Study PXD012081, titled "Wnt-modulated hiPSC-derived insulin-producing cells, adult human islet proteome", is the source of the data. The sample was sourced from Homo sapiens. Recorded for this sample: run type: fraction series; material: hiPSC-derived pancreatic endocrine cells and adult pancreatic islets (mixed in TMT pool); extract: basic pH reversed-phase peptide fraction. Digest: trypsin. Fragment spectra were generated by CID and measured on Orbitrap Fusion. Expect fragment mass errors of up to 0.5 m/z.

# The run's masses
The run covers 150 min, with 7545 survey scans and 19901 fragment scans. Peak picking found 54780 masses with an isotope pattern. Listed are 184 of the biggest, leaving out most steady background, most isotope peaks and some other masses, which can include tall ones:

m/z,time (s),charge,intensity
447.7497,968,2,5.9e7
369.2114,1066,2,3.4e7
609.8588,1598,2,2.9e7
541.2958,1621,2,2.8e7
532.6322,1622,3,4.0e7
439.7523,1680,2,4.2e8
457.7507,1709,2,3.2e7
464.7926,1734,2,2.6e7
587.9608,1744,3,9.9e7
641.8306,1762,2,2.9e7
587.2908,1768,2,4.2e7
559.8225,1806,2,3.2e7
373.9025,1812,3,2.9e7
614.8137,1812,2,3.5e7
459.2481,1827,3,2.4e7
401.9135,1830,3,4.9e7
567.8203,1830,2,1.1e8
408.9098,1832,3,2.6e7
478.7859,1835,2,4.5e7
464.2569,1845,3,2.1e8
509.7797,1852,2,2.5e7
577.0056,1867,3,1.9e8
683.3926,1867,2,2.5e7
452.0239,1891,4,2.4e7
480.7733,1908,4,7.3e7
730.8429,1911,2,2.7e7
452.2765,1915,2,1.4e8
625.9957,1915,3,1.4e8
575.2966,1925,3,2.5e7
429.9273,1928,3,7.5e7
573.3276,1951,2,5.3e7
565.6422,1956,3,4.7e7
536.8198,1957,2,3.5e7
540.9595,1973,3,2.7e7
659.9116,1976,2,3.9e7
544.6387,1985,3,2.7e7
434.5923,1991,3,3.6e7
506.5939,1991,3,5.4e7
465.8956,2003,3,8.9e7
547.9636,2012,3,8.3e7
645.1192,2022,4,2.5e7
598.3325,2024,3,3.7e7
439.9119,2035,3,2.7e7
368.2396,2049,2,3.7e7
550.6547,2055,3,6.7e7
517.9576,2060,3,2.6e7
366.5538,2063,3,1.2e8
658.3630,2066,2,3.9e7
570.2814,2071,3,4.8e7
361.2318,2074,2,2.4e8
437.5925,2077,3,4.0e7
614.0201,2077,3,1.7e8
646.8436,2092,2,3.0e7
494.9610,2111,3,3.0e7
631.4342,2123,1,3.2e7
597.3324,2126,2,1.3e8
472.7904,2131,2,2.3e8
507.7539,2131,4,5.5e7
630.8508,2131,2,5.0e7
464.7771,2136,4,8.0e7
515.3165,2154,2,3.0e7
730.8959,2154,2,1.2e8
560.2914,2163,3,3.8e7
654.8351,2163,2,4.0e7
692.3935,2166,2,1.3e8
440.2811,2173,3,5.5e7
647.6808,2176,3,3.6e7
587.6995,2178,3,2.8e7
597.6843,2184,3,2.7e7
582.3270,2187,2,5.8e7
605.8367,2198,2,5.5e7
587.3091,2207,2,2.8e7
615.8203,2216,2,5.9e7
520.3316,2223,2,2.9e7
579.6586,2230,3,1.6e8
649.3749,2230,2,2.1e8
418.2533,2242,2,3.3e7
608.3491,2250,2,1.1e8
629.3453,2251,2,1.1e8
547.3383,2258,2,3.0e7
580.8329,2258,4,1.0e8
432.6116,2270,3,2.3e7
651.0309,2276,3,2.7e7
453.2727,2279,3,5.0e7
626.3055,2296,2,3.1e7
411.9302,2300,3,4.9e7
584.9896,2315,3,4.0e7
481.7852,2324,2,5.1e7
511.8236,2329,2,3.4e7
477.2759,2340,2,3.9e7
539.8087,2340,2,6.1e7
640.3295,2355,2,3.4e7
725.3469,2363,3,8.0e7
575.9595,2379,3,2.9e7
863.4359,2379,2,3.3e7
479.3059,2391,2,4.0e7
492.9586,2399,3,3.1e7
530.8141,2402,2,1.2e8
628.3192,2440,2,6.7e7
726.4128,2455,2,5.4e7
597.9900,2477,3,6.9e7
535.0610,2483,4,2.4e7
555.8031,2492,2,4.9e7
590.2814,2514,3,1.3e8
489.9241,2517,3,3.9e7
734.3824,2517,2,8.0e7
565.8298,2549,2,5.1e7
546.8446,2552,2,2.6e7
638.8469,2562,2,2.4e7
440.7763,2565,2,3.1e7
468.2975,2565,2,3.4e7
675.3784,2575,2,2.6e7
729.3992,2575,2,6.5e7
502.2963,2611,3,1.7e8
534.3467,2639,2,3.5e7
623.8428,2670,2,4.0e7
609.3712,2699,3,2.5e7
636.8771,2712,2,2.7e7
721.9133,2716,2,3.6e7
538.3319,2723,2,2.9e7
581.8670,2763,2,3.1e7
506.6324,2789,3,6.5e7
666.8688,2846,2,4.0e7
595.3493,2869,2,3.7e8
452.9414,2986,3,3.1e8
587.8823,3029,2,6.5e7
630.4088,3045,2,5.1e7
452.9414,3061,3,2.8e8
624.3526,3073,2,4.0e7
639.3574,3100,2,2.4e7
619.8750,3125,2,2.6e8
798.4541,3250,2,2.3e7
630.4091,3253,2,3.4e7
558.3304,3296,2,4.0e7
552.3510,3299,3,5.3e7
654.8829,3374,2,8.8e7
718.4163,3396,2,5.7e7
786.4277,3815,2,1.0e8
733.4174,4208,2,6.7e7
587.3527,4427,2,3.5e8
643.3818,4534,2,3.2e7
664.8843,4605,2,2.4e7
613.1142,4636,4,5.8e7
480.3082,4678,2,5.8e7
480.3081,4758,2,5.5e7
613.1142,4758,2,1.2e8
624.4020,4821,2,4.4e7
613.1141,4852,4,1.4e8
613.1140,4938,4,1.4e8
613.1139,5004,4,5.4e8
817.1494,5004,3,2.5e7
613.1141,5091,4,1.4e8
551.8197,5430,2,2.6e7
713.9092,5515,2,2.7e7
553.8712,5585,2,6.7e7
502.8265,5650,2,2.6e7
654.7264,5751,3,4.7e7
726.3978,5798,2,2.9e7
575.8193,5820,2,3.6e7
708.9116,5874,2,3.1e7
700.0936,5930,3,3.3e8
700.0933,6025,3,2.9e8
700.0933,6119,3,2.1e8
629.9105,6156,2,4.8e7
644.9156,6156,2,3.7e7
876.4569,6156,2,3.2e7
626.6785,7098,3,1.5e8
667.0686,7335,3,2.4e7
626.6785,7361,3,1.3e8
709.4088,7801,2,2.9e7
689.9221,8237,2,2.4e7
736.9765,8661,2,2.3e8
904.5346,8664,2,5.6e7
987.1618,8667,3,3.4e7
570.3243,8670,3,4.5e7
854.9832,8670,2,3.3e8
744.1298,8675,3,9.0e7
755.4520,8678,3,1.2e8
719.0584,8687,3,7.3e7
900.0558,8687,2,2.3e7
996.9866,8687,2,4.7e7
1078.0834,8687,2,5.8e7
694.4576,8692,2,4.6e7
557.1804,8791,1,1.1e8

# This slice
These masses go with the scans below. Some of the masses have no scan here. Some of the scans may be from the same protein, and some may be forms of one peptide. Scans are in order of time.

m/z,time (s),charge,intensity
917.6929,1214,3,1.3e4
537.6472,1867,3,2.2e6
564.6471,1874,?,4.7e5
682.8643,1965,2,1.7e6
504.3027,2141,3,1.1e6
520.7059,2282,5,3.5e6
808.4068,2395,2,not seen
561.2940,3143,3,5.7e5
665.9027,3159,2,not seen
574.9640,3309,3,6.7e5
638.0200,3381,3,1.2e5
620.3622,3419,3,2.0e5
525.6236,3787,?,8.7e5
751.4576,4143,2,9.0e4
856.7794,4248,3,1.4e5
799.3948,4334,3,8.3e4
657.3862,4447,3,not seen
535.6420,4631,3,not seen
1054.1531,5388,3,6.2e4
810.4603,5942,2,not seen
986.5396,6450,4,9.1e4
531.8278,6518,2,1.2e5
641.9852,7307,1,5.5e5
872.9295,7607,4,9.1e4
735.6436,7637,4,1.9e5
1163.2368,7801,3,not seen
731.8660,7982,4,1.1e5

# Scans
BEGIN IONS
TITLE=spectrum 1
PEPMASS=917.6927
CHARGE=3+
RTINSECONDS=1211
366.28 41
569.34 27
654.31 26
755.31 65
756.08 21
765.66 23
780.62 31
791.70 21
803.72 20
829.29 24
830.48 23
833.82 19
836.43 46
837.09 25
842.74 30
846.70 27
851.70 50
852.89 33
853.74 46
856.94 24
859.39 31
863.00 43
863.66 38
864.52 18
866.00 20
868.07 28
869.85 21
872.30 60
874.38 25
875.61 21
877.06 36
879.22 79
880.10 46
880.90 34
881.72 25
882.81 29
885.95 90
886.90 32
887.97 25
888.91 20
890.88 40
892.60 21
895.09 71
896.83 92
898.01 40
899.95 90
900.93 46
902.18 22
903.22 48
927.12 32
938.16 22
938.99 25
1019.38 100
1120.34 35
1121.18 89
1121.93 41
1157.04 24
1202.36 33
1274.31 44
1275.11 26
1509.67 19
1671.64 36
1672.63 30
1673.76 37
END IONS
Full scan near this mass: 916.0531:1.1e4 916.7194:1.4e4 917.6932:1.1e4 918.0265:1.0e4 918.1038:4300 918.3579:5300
Peak labels: none made
ID: not identified

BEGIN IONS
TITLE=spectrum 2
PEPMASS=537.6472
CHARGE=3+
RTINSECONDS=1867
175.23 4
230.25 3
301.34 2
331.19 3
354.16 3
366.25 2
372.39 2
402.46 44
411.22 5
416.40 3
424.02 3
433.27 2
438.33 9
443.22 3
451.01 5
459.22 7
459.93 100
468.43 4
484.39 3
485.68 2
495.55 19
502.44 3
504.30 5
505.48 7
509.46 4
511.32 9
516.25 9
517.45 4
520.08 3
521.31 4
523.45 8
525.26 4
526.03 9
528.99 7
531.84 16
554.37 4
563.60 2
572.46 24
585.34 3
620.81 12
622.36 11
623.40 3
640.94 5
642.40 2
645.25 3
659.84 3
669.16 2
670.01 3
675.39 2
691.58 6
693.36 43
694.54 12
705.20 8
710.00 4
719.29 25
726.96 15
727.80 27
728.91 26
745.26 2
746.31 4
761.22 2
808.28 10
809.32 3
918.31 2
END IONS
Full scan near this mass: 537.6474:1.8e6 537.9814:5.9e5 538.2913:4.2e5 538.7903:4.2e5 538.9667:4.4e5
Peak labels:
459.93: b4²⁺
402.46: b3²⁺
693.36: y7
719.29: b10²⁺
572.46: b7²⁺
495.55: b5²⁺
531.84: prec-H2O³⁺
694.54: y7 iso1
620.81: b8²⁺
622.36: y6
808.28: y8
640.94: y10²⁺
525.26: y5
175.23: y1
809.32: y8 iso1
623.40: y6 iso1
331.19: b1
ID: (+229.16)-TK(+229.16)DDAPGPPVR
Chance of being right: 99%
Protein: Protein sidekick-1 (SDK1, Q7Z5N4)

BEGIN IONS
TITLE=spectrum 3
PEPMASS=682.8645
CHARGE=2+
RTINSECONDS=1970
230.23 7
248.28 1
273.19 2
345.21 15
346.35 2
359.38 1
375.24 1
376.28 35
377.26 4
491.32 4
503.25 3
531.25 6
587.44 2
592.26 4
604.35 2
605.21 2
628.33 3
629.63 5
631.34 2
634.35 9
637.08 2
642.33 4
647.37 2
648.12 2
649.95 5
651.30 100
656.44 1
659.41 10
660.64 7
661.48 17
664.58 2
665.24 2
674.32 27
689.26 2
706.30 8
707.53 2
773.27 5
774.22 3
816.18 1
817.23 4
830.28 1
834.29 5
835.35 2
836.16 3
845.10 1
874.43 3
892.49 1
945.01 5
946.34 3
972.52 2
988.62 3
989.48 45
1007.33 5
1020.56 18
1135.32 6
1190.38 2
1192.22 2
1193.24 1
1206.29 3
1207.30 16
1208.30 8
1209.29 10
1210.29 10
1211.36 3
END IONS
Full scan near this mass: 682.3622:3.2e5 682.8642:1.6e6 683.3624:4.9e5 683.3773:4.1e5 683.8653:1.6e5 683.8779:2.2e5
Peak labels:
989.48: b6
376.28: y1
1020.56: y6
345.21: b1
659.41: b3
706.30: y4
531.25: b2
773.27: b4
642.33: b3-NH3
377.26: y1 iso1
491.32: y2
592.26: y3
874.43: b5
503.25: a2
774.22: b4 iso1
631.34: a3
ID: (+229.16)-DWQNTDK(+229.16)
Chance of being right: 99%
Protein: Arylsulfatase K (ARSK, Q6UWY0)

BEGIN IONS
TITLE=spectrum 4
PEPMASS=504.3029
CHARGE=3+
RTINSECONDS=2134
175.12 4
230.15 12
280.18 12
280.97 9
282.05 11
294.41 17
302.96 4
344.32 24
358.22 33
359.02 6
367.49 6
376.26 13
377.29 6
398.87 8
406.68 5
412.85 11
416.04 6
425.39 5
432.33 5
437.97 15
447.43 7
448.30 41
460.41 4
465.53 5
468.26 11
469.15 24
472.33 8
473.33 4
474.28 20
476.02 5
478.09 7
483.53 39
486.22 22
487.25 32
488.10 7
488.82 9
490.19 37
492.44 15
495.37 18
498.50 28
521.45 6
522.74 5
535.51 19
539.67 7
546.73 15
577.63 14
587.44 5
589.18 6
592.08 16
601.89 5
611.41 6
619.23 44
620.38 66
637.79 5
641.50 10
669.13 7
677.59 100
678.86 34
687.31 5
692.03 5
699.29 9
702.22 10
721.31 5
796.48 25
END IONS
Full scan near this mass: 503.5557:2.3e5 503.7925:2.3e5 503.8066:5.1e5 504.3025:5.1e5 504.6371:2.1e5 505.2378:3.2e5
Peak labels:
620.38: b7²⁺
358.22: b2²⁺
498.50: prec-H2O³⁺
796.48: y7
535.51: b5²⁺
294.41: b1²⁺
592.08: b6²⁺
699.29: y6
398.87: y7²⁺
669.13: b8²⁺
587.44: b1
175.12: y1
ID: (+229.16)-K(+229.16)QPPC(+57.02)LGPR
Chance of being right: 99%
Protein: Glycolipid transfer protein domain-containing protein 2 (GLTPD2, A6NH11)

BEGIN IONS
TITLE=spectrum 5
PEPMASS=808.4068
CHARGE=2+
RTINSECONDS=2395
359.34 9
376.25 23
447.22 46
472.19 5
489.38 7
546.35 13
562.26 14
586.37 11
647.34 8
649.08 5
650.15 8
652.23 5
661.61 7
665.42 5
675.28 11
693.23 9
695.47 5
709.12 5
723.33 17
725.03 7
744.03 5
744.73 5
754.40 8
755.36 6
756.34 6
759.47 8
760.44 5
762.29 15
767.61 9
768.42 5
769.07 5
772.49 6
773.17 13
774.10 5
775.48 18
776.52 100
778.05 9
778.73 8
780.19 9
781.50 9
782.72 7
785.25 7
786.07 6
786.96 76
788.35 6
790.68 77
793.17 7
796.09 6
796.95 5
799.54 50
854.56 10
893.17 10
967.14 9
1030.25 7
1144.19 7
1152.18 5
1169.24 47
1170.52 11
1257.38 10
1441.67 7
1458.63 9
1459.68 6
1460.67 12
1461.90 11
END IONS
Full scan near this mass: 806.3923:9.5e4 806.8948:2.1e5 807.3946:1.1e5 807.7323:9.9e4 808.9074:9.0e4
Peak labels:
799.54: prec-H2O²⁺
1169.24: b8
447.22: y4
723.33: b4
762.29: y7
562.26: y5
586.37: b3
1257.38: y11
893.17: y8
854.56: b5
359.34: b1
1441.67: b11
1030.25: y9
649.08: y6
695.47: a4
472.19: b2
ID: (+229.16)-ELNHMLSDTGNR
Chance of being right: 99%
Protein: Protein S100-A16 (S100A16, Q96FQ6)

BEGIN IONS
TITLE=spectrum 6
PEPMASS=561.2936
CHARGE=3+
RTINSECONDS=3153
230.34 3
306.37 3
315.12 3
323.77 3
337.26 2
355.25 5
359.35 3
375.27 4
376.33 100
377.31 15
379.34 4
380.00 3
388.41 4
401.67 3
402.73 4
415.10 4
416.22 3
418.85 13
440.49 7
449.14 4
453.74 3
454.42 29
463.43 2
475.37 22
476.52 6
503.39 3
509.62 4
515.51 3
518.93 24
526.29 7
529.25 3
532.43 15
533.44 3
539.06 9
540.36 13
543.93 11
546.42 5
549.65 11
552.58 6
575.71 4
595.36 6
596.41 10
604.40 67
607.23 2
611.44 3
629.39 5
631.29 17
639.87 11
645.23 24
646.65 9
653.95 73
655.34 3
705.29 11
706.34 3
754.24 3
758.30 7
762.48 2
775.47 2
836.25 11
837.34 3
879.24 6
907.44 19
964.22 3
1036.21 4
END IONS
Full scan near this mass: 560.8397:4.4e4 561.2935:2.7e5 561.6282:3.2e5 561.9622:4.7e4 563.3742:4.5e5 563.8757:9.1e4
Peak labels:
376.33: y1
653.95: b10²⁺
604.40: b9²⁺
454.42: b6²⁺
518.93: b7²⁺
475.37: y2
907.44: b6
377.31: y1 iso1
532.43: y3
418.85: b5²⁺
705.29: b4
476.52: y2 iso1
629.39: y4-NH3
706.34: b4 iso1
323.77: y4²⁺
533.44: y3 iso1
775.47: y5
ID: (+229.16)-SVC(+57.02)EMAENGVK(+229.16)
Chance of being right: 99%
Protein: Perilipin-2 (PLIN2, Q99541)

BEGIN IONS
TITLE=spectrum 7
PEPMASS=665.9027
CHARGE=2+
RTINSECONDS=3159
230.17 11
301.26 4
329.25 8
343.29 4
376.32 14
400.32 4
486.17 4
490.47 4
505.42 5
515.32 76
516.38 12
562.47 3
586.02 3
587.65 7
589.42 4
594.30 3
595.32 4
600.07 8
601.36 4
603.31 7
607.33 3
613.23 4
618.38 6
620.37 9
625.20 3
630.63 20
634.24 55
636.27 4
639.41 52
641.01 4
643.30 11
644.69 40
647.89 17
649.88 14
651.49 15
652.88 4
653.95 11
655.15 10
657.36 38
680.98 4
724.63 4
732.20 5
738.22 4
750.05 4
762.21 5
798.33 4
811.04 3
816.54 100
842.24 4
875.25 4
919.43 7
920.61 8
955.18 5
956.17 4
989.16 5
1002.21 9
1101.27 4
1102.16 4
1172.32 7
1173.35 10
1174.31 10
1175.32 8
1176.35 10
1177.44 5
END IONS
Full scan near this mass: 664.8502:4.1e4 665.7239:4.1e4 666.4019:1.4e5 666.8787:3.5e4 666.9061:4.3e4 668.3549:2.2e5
Peak labels:
816.54: y5
515.32: b3
657.36: prec-H2O²⁺
376.32: y1
516.38: b3 iso1
329.25: b1
618.38: y3
505.42: y2
601.36: y3-NH3
400.32: b2
301.26: a1
594.30: b4-H2O
ID: (+229.16)-VADPTLEK(+229.16)
Chance of being right: 95%
Protein: Inositol 1,4,5-trisphosphate-gated calcium channel ITPR3 (ITPR3, Q14573)

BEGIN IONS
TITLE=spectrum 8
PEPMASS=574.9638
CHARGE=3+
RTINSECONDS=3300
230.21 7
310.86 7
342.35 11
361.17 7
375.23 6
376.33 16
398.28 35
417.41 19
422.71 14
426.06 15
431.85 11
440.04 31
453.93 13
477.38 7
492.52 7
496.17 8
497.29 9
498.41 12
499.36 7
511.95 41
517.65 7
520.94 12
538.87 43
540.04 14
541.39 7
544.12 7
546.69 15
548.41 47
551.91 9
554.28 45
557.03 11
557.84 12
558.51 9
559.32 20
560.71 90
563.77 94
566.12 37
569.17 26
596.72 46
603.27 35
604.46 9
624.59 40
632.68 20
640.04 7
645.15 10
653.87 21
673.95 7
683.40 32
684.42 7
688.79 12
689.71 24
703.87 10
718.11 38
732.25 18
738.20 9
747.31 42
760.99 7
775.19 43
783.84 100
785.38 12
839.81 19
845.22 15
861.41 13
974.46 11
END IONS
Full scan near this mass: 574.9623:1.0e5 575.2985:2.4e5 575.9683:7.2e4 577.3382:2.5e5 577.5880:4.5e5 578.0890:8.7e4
Peak labels:
560.71: b7²⁺
775.19: b10²⁺
718.11: b9²⁺
603.27: y4
440.04: b5²⁺
569.17: prec-H2O³⁺
653.87: b8²⁺
417.41: y3
732.25: y5
845.22: y6
974.46: y7
604.46: y4 iso1
496.17: b6²⁺
310.86: b3²⁺
673.95: y10²⁺
375.23: b4²⁺
ID: (+229.16)-FSREELEWQNR
Chance of being right: 99%
Protein: E3 ubiquitin-protein ligase LRSAM1 (LRSAM1, Q6UWE0)

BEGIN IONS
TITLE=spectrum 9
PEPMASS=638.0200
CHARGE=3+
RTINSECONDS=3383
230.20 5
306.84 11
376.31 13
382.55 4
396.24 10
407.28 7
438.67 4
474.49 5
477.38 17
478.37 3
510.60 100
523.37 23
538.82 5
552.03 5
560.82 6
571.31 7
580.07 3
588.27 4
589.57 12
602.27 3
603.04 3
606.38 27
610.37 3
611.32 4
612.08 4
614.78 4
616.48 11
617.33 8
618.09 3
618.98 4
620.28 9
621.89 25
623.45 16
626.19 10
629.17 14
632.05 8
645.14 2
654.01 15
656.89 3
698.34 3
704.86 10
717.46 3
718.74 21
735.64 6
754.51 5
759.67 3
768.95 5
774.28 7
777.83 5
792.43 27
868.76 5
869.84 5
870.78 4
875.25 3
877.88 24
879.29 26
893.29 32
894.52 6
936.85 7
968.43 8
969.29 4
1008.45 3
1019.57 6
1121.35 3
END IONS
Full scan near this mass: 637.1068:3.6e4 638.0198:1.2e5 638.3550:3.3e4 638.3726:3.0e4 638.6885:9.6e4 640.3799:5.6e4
Peak labels:
510.60: b6²⁺
792.43: y5
606.38: y3
718.74: b10²⁺
477.38: y2
654.01: b9²⁺
376.31: y1
589.57: b8²⁺
396.24: b4²⁺
626.19: y9²⁺
632.05: prec-H2O³⁺
1019.57: b6
560.82: b7²⁺
768.95: b11²⁺
1008.45: y7
717.46: y4-H2O
478.37: y2 iso1
ID: (+229.16)-LRYEIDTGEETK(+229.16)
Chance of being right: 99%
Protein: Heat shock 70 kDa protein 14 (HSPA14, Q0VDF9)

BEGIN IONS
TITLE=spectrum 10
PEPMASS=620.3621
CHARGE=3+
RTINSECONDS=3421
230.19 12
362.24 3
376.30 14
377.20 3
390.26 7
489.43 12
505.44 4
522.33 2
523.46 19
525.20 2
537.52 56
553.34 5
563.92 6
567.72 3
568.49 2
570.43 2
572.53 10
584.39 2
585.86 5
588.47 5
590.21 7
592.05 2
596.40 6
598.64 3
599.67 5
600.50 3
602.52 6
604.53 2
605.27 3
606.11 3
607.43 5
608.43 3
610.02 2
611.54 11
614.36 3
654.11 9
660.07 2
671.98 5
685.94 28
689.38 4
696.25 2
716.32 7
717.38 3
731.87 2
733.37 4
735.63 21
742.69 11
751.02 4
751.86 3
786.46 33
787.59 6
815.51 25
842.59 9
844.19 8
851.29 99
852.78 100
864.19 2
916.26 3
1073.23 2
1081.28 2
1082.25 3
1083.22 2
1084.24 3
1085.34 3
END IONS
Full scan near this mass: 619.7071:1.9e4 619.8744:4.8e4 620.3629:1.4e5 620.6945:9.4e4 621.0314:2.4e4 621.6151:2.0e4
Peak labels:
537.52: b4²⁺
786.46: y5
685.94: b7²⁺
735.63: y8²⁺
376.30: y1
489.43: y2
742.69: b8²⁺
572.53: y6²⁺
654.11: y7²⁺
716.32: b3
390.26: b1
787.59: y5 iso1
585.86: b5²⁺
553.34: b2
689.38: y4
362.24: a1
377.20: y1 iso1
717.38: b3 iso1
ID: (+229.16)-C(+57.02)YYK(+229.16)PAEIK(+229.16)
Chance of being right: 99%
Protein: Phosphorylase b kinase regulatory subunit beta (PHKB, Q93100)

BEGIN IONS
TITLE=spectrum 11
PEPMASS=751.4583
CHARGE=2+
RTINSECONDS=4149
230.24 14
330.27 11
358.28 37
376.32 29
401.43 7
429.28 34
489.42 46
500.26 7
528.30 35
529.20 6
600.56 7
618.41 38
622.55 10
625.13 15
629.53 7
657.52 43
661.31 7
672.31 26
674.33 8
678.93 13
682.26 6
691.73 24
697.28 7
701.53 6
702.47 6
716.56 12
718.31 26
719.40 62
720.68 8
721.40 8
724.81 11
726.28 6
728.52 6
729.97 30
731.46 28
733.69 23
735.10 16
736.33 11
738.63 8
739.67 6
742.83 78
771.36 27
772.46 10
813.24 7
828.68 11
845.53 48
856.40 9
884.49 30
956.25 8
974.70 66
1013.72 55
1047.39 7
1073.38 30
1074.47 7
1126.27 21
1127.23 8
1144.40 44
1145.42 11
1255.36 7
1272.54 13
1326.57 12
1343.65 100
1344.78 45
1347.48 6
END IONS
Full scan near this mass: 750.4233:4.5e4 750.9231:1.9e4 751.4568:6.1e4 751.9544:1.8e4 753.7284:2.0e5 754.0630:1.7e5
Peak labels:
742.83: prec-H2O²⁺
974.70: y6
1013.72: b7
845.53: y5
489.42: y2
1144.40: y8
657.52: b4
618.41: y3
358.28: b1
528.30: b3
429.28: b2
1073.38: y7
884.49: b6
376.32: y1
731.46: y4
771.36: b5
1145.42: y8 iso1
330.27: a1
772.46: b5 iso1
401.43: a2
500.26: a3
600.56: y3-H2O
629.53: a4
1074.47: y7 iso1
529.20: b3 iso1
ID: (+229.16)-QAVENIELK(+229.16)
Chance of being right: 90%
Protein: Ribosomal protein uL3-like (RPL3L, Q92901)

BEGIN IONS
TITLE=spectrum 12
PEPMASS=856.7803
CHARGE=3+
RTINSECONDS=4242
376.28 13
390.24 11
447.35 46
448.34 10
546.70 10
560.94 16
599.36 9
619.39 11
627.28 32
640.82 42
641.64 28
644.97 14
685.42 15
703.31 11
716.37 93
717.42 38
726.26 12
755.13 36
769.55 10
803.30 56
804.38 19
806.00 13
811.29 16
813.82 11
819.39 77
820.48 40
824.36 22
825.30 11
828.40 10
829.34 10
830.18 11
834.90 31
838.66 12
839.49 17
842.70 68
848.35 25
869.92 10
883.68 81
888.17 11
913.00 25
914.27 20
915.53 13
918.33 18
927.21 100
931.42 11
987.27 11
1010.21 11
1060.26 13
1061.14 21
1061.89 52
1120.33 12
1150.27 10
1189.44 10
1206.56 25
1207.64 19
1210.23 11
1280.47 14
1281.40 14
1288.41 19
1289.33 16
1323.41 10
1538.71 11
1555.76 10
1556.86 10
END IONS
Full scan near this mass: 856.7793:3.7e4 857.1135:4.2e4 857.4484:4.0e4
Peak labels:
927.21: b11²⁺
716.37: y5
883.68: b10²⁺
819.39: b9²⁺
803.30: y6
1061.89: b14²⁺
447.35: y2
640.82: b6²⁺
717.42: y5 iso1
755.13: b8²⁺
804.38: y6 iso1
1288.41: y10
1289.33: y10 iso1
560.94: b5²⁺
1280.47: b6
1281.40: b6 iso1
644.97: y10²⁺
376.28: y1
931.42: y7
619.39: y4
448.34: y2 iso1
ID: (+229.16)-LK(+229.16)C(+57.02)PYC(+57.02)PMEQSPGDAK(+229.16)
Chance of being right: 99%
Protein: E3 ubiquitin-protein transferase RMND5A (RMND5A, Q9H871)

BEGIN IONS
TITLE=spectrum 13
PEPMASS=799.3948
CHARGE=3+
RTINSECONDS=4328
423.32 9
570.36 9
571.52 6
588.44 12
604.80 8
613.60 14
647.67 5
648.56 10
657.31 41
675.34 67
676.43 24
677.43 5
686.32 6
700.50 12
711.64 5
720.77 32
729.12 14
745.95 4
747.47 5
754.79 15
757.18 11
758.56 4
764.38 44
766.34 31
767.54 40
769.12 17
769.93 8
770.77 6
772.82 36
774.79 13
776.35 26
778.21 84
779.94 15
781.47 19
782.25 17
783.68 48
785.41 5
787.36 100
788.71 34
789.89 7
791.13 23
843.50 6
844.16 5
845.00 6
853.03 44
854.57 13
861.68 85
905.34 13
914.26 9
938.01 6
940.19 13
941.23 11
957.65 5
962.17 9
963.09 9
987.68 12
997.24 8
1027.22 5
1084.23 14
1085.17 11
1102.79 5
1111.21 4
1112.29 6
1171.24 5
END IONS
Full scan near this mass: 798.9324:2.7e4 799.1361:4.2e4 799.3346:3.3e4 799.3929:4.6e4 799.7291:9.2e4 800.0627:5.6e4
Peak labels:
861.68: y16²⁺
675.34: b5
764.38: y14²⁺
657.31: b11²⁺ or b5-H2O
772.82: b14²⁺
766.34: y6
676.43: b5 iso1
1084.23: y10
613.60: b10²⁺
729.12: b13²⁺
940.19: y8 or y18²⁺
987.68: b18²⁺
700.50: y13²⁺
1085.17: y10 iso1
914.26: b17²⁺
423.32: y3
997.24: b8
1171.24: y11
647.67: b11-H2O²⁺
1027.22: y9
ID: (+229.16)-GTEASPPQNNSGSSSPVFTFR
Chance of being right: 99%
Protein: Calmodulin-regulated spectrin-associated protein 3 (CAMSAP3, Q9P1Y5)

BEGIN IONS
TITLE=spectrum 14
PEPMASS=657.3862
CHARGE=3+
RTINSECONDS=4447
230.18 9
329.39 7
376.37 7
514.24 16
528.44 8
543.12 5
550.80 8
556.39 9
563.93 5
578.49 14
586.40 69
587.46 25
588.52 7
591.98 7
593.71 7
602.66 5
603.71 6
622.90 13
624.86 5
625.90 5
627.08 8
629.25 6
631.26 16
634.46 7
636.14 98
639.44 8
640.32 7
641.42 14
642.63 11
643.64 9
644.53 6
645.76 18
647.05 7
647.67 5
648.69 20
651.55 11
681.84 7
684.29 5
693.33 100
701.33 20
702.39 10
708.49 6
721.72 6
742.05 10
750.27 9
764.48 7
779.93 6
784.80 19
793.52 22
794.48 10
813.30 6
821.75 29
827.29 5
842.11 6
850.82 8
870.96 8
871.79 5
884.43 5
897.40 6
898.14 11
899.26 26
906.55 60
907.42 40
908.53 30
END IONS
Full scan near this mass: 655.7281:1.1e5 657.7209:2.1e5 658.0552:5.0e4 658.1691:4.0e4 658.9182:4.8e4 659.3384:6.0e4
Peak labels:
693.33: b8²⁺
586.40: y6
821.75: y13²⁺
587.46: y6 iso1
793.52: b11²⁺
701.33: y7
641.42: a4
702.39: y7 iso1
556.39: b3
750.27: b10²⁺
528.44: a3
764.48: y12²⁺
329.39: b1
842.11: b12²⁺
ID: (+229.16)-VNLIK(+229.16)QDDGGSPIR
Chance of being right: 99%
Protein: Neural cell adhesion molecule 1 (NCAM1, P13591)

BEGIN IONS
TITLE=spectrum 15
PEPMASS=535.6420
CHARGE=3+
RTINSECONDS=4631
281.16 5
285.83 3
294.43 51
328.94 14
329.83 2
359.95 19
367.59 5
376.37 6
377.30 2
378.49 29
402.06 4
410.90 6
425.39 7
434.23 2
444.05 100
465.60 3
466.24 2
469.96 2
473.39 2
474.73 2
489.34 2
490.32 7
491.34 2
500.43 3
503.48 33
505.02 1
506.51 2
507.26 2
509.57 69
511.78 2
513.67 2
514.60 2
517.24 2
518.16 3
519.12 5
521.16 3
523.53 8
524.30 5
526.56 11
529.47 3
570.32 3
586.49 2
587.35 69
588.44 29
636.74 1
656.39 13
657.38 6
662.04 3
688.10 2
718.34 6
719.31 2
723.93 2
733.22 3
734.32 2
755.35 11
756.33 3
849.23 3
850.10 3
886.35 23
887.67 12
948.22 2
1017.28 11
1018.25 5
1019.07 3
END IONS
Peak labels:
444.05: b6²⁺
587.35: y3
509.57: b7²⁺
294.43: y3²⁺
378.49: b5²⁺
588.44: y3 iso1
886.35: b6
359.95: y4²⁺
328.94: b4²⁺
656.39: b4
1017.28: b7
755.35: b5
490.32: y2
425.39: y5²⁺
376.37: y1
718.34: y4
657.38: b4 iso1
1018.25: b7 iso1
756.33: b5 iso1
570.32: y3-NH3
719.31: y4 iso1
377.30: y1 iso1
491.34: y2 iso1
ID: (+229.16)-GQQLVMMPNK(+229.16) selected as M+1
Chance of being right: 90%
Protein: Eukaryotic peptide chain release factor GTP-binding subunit ERF3B (GSPT2, Q8IYD1) (or a close relative)

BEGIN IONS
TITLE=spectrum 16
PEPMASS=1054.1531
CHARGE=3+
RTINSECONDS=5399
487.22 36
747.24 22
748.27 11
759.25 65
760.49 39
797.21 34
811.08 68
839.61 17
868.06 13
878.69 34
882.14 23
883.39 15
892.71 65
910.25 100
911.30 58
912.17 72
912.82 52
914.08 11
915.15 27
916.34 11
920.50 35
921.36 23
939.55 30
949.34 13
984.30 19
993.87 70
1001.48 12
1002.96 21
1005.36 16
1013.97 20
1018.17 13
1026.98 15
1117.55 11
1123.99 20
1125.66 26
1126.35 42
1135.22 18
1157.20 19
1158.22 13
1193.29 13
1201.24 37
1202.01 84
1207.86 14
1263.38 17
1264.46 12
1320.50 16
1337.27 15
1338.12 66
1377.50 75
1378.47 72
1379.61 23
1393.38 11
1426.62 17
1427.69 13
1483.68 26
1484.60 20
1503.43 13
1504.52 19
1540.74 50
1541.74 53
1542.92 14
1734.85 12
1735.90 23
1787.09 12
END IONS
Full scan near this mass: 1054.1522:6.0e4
Peak labels:
910.25: b5
1202.01: b17²⁺
1377.50: y11
1378.47: y11 iso1
811.08: b11²⁺
892.71: b12²⁺
759.25: y6
911.30: b5 iso1
1541.74: y12 iso1
1540.74: y12
1126.35: y18²⁺
487.22: b2
939.55: b21³⁺
1483.68: b10
747.24: b4
1484.60: b10 iso1
1123.99: b16²⁺
1263.38: b8
1426.62: b9
839.61: y13²⁺
1320.50: y10
883.39: b12-H2O²⁺
1207.86: y19²⁺
868.06: y14²⁺
1427.69: b9 iso1
949.34: y15²⁺
1734.85: y14
1264.46: b8 iso1
748.27: b4 iso1
1117.55: b7-H2O or y18-NH3²⁺
ID: (+229.16)-QEPYYPQQYGHYGYNQRPPYGYY
Chance of being right: 99%
Protein: RNA guanine-N7 methyltransferase activating subunit (RAMAC, Q9BTL3) (or a close relative)

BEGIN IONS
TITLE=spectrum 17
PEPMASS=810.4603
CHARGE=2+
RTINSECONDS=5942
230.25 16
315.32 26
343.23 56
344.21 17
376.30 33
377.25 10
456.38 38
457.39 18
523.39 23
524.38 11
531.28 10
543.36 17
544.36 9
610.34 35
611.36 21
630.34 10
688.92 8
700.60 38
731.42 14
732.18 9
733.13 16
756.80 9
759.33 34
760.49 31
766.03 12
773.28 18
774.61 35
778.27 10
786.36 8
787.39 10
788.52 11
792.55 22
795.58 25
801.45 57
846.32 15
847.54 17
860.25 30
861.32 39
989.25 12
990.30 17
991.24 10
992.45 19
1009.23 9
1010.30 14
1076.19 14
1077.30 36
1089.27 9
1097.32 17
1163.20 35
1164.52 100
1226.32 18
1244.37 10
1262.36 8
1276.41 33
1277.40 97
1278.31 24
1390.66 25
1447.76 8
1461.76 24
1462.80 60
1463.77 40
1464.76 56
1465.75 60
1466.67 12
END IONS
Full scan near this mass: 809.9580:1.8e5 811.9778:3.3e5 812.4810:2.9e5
Peak labels:
801.45: prec-H2O²⁺
861.32: y5
1163.20: y9
759.33: b6
1276.41: y10
376.30: y1
989.25: y7
377.25: y1 iso1
1244.37: b10
ID: (+229.16)-NLSSAGEEARK(+229.16)
Chance of being right: 99%
Protein: Plakophilin-4 (PKP4, Q99569)

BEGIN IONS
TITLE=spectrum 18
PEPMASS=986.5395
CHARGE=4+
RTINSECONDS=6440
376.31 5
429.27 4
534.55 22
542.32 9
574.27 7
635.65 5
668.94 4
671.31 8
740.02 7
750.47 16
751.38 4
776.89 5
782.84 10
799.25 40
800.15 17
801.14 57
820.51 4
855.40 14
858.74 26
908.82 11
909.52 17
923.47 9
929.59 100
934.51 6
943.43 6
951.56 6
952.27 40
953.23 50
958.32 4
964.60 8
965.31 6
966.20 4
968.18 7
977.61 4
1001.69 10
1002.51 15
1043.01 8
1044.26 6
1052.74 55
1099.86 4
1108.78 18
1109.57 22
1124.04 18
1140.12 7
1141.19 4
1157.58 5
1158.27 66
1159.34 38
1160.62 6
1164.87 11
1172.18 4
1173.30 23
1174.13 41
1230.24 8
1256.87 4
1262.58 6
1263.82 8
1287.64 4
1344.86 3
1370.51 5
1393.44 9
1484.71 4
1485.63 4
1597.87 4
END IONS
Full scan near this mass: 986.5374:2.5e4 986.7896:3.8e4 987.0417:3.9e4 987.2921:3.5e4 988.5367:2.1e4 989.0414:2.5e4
Peak labels:
929.59: y19³⁺ or b6
1158.27: b9
801.14: y8²⁺
1052.74: y13²⁺
1174.13: y15²⁺
952.27: y11²⁺
799.25: b13²⁺
1159.34: b9 iso1
858.74: y17³⁺ or y9²⁺
1109.57: y14²⁺
1124.04: b25³⁺
750.47: y7²⁺
1164.87: y15-H2O²⁺ or y15-NH3²⁺
908.82: y10²⁺
782.84: y15³⁺
542.32: b3
1393.44: y19²⁺
671.31: b4
1230.24: y16²⁺
574.27: y3
968.18: b7-H2O
1370.51: b11
958.32: a7
820.51: y16³⁺
1344.86: y18²⁺
ID: (+229.16)-QAIEEEGGDPDNIELTVSTDTPNK(+229.16)K(+229.16)PTK(+229.16)
Chance of being right: 99%
Protein: SAFB-like transcription modulator (SLTM, Q9NWH9)

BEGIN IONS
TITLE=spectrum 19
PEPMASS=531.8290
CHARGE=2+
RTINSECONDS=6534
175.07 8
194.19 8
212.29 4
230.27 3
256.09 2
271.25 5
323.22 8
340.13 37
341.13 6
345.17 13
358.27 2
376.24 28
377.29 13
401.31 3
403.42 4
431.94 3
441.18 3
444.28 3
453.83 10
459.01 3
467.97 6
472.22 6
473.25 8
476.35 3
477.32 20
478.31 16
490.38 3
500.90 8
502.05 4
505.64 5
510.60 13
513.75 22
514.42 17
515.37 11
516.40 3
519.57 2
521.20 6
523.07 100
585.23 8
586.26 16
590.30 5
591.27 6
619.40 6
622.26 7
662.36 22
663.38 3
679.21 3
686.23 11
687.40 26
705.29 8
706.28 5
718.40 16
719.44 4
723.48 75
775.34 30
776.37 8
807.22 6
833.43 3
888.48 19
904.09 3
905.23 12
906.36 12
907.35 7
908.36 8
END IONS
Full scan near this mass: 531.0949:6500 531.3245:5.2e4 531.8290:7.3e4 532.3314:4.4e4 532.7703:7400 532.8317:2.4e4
Peak labels:
523.07: prec-H2O²⁺
775.34: b5
662.36: b4
888.48: b6
718.40: y6
345.17: b1
776.37: b5 iso1
175.07: y1
619.40: y5
719.44: y6 iso1
444.28: b2
663.38: b4 iso1
401.31: y3
ID: (+229.16)-DVAFLLR
Chance of being right: 98%
Protein: Arylsulfatase K (ARSK, Q6UWY0)

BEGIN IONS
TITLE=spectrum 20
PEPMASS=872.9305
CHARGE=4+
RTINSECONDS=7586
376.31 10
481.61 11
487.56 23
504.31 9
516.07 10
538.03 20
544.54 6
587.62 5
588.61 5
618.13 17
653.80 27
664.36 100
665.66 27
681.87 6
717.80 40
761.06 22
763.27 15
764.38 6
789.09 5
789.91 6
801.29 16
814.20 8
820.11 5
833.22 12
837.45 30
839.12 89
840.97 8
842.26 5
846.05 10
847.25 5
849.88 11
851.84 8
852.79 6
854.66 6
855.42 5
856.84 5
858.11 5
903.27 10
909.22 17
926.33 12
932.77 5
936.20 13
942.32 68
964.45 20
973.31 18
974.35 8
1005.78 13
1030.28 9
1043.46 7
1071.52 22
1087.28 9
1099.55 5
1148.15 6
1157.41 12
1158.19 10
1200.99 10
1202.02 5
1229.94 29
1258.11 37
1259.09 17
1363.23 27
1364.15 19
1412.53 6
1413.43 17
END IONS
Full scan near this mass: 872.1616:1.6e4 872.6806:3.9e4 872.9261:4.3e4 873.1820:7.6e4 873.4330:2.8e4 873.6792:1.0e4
Peak labels:
664.36: y3
839.12: b14²⁺
717.80: b11²⁺
1258.11: b23²⁺
1229.94: b22²⁺
1363.23: b25²⁺
1071.52: b18²⁺
761.06: b12²⁺
538.03: b7²⁺
973.31: y6
763.27: y4
1005.78: b17²⁺
926.33: b16²⁺
1157.41: b20²⁺ or y9-NH3
376.31: y1
1200.99: b21²⁺
1030.28: y7
1087.28: y8
504.31: y2
974.35: y6 iso1
814.20: b5
1412.53: b26²⁺
681.87: b10²⁺
764.38: y4 iso1
587.62: y9²⁺
ID: (+229.16)-RITDVM(+15.99)IC(+57.02)AGASGVSSC(+57.02)MGDSGGPLVC(+57.02)QK(+229.16) selected as M+1
Chance of being right: 99%
Protein: Chymotrypsinogen B2 (CTRB2, Q6GPI1) (or a close relative)

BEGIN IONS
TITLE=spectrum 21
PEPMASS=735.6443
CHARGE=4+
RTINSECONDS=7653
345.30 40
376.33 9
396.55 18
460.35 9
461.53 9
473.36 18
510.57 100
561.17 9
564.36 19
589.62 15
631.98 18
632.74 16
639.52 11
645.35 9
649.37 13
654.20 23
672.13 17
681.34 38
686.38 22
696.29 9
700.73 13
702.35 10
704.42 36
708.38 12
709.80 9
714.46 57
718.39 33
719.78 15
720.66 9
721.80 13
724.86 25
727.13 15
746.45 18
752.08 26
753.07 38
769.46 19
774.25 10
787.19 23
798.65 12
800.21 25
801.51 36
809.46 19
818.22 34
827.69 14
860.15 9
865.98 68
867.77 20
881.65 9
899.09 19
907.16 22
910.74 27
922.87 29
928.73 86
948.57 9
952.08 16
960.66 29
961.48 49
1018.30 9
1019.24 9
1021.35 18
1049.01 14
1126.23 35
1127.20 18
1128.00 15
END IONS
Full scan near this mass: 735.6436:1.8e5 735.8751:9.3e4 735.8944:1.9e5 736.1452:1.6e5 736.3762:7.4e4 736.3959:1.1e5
Peak labels:
510.57: b6²⁺
865.98: b18³⁺
961.48: y15²⁺
345.30: y3
681.34: b13³⁺
753.07: y11²⁺
718.39: b10²⁺
910.74: y14²⁺
800.21: y7
686.38: y6
1021.35: b13²⁺
702.35: y10²⁺
460.35: y4
ID: (+229.16)-LRYEIDTGEETK(+229.16)FVNPEDVAR
Chance of being right: 99%
Protein: Heat shock 70 kDa protein 14 (HSPA14, Q0VDF9)

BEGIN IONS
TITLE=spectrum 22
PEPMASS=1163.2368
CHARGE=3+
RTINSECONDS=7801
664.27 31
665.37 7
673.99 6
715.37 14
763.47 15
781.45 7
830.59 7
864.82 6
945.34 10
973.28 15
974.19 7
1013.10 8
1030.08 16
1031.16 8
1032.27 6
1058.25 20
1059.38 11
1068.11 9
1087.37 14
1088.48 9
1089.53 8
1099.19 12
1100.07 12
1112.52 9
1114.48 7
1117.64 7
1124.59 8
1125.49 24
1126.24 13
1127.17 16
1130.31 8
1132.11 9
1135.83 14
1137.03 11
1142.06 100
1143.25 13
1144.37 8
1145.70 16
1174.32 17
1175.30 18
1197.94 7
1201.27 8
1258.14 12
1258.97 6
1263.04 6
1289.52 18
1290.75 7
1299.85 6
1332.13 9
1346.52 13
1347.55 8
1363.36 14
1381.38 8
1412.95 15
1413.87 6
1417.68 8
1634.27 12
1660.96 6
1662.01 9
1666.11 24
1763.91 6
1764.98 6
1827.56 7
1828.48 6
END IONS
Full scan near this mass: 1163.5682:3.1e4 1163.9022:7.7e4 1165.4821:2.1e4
Peak labels:
664.27: y3
1058.25: b7
1289.52: y10 or b9
1174.32: y9
763.47: y4
973.28: y6
1412.95: b26²⁺
1135.83: y21²⁺
1087.37: y8
1363.36: b25²⁺
715.37: b4
1346.52: y11 or b10
1258.14: b23²⁺
1059.38: b7 iso1
945.34: b6
1088.48: y8 iso1
1417.68: b11
974.19: y6 iso1
1827.56: y15
665.37: y3 iso1
781.45: b13²⁺
1263.04: y23-H2O²⁺
1828.48: y15 iso1
ID: (+229.16)-RITDVMIC(+57.02)AGASGVSSC(+57.02)M(+15.99)GDSGGPLVC(+57.02)QK(+229.16)
Chance of being right: 95%
Other contenders: (+229.16)-RITDVM(+15.99)IC(+57.02)AGASGVSSC(+57.02)MGDSGGPLVC(+57.02)QK(+229.16), probability 5%
The doubt is over which residue is modified.
Protein: Chymotrypsinogen B2 (CTRB2, Q6GPI1) (or a close relative)

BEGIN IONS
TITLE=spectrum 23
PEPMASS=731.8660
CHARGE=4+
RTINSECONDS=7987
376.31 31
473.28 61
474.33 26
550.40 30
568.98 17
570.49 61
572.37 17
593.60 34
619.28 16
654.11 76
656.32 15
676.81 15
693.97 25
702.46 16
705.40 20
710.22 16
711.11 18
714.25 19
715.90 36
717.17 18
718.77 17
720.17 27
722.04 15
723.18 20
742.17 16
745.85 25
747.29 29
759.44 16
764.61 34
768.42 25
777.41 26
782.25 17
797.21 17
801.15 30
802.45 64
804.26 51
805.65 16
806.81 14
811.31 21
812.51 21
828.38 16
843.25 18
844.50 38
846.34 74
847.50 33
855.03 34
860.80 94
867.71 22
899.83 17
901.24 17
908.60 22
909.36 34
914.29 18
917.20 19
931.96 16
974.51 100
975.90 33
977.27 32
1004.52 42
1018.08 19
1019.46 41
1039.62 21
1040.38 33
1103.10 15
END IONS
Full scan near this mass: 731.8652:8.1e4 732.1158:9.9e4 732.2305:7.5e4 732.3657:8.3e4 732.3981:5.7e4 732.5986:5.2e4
Peak labels:
974.51: y14²⁺ or y8
846.34: b6
804.26: y6
1004.52: b14²⁺
844.50: y12²⁺
855.03: b11²⁺
909.36: y13²⁺
975.90: b13²⁺
1040.38: y15²⁺
847.50: b6 iso1
977.27: b7
747.29: y5 or b5
828.38: b6-H2O or y19³⁺
619.28: y4
ID: (+229.16)-VNSGC(+57.02)VMMENK(+229.16)LEGIGQFHC(+57.02)R
Chance of being right: 99%
Protein: Microtubule-actin cross-linking factor 1, isoforms 1/2/3/4/5 (MACF1, Q9UPN3)

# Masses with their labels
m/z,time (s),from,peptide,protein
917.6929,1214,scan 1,unassigned,-
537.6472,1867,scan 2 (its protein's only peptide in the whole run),(+229.16)-TK(+229.16)DDAPGPPVR,SDK1 (rests on one peptide)
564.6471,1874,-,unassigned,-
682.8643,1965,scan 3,(+229.16)-DWQNTDK(+229.16),ARSK
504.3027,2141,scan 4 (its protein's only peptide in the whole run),(+229.16)-K(+229.16)QPPC(+57.02)LGPR,GLTPD2 (rests on one peptide)
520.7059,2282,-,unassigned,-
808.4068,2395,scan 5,(+229.16)-ELNHMLSDTGNR,S100A16
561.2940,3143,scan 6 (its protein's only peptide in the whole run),(+229.16)-SVC(+57.02)EMAENGVK(+229.16),PLIN2 (rests on one peptide)
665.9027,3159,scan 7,(+229.16)-VADPTLEK(+229.16),ITPR3
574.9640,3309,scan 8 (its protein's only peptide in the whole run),(+229.16)-FSREELEWQNR,LRSAM1 (rests on one peptide)
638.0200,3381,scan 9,(+229.16)-LRYEIDTGEETK(+229.16),HSPA14
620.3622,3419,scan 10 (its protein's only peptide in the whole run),(+229.16)-C(+57.02)YYK(+229.16)PAEIK(+229.16),PHKB (rests on one peptide)
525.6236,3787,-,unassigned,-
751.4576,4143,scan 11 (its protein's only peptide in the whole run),(+229.16)-QAVENIELK(+229.16),RPL3L (rests on one peptide)
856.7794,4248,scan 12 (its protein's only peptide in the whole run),(+229.16)-LK(+229.16)C(+57.02)PYC(+57.02)PMEQSPGDAK(+229.16),RMND5A (rests on one peptide)
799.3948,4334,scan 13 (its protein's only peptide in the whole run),(+229.16)-GTEASPPQNNSGSSSPVFTFR,CAMSAP3 (rests on one peptide)
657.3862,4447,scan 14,(+229.16)-VNLIK(+229.16)QDDGGSPIR,NCAM1
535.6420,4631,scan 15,(+229.16)-GQQLVMMPNK(+229.16) selected as M+1,GSPT2 (or a close relative)
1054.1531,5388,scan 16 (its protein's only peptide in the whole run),(+229.16)-QEPYYPQQYGHYGYNQRPPYGYY,RAMAC (or a close relative) (rests on one peptide)
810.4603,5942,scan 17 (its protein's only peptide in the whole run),(+229.16)-NLSSAGEEARK(+229.16),PKP4 (rests on one peptide)
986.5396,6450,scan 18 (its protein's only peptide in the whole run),(+229.16)-QAIEEEGGDPDNIELTVSTDTPNK(+229.16)K(+229.16)PTK(+229.16),SLTM (rests on one peptide)
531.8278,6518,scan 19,(+229.16)-DVAFLLR,ARSK
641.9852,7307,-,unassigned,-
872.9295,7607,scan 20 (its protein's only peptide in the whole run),(+229.16)-RITDVM(+15.99)IC(+57.02)AGASGVSSC(+57.02)MGDSGGPLVC(+57.02)QK(+229.16) selected as M+1,CTRB2 (or a close relative) (rests on one peptide)
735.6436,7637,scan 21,(+229.16)-LRYEIDTGEETK(+229.16)FVNPEDVAR,HSPA14
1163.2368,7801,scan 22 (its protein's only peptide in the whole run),(+229.16)-RITDVMIC(+57.02)AGASGVSSC(+57.02)M(+15.99)GDSGGPLVC(+57.02)QK(+229.16) (site uncertain),CTRB2 (or a close relative) (rests on one peptide)
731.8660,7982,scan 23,(+229.16)-VNSGC(+57.02)VMMENK(+229.16)LEGIGQFHC(+57.02)R,MACF1

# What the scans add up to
- Scans 3 and 19: 2 peptides of Arylsulfatase K (ARSK, Q6UWY0). These scans cover residues 148-154 and 176-182 of its 536 residues.
- Scans 9 and 21: 2 peptides of Heat shock 70 kDa protein 14 (HSPA14, Q0VDF9). These scans cover residues 98-118 of its 509 residues.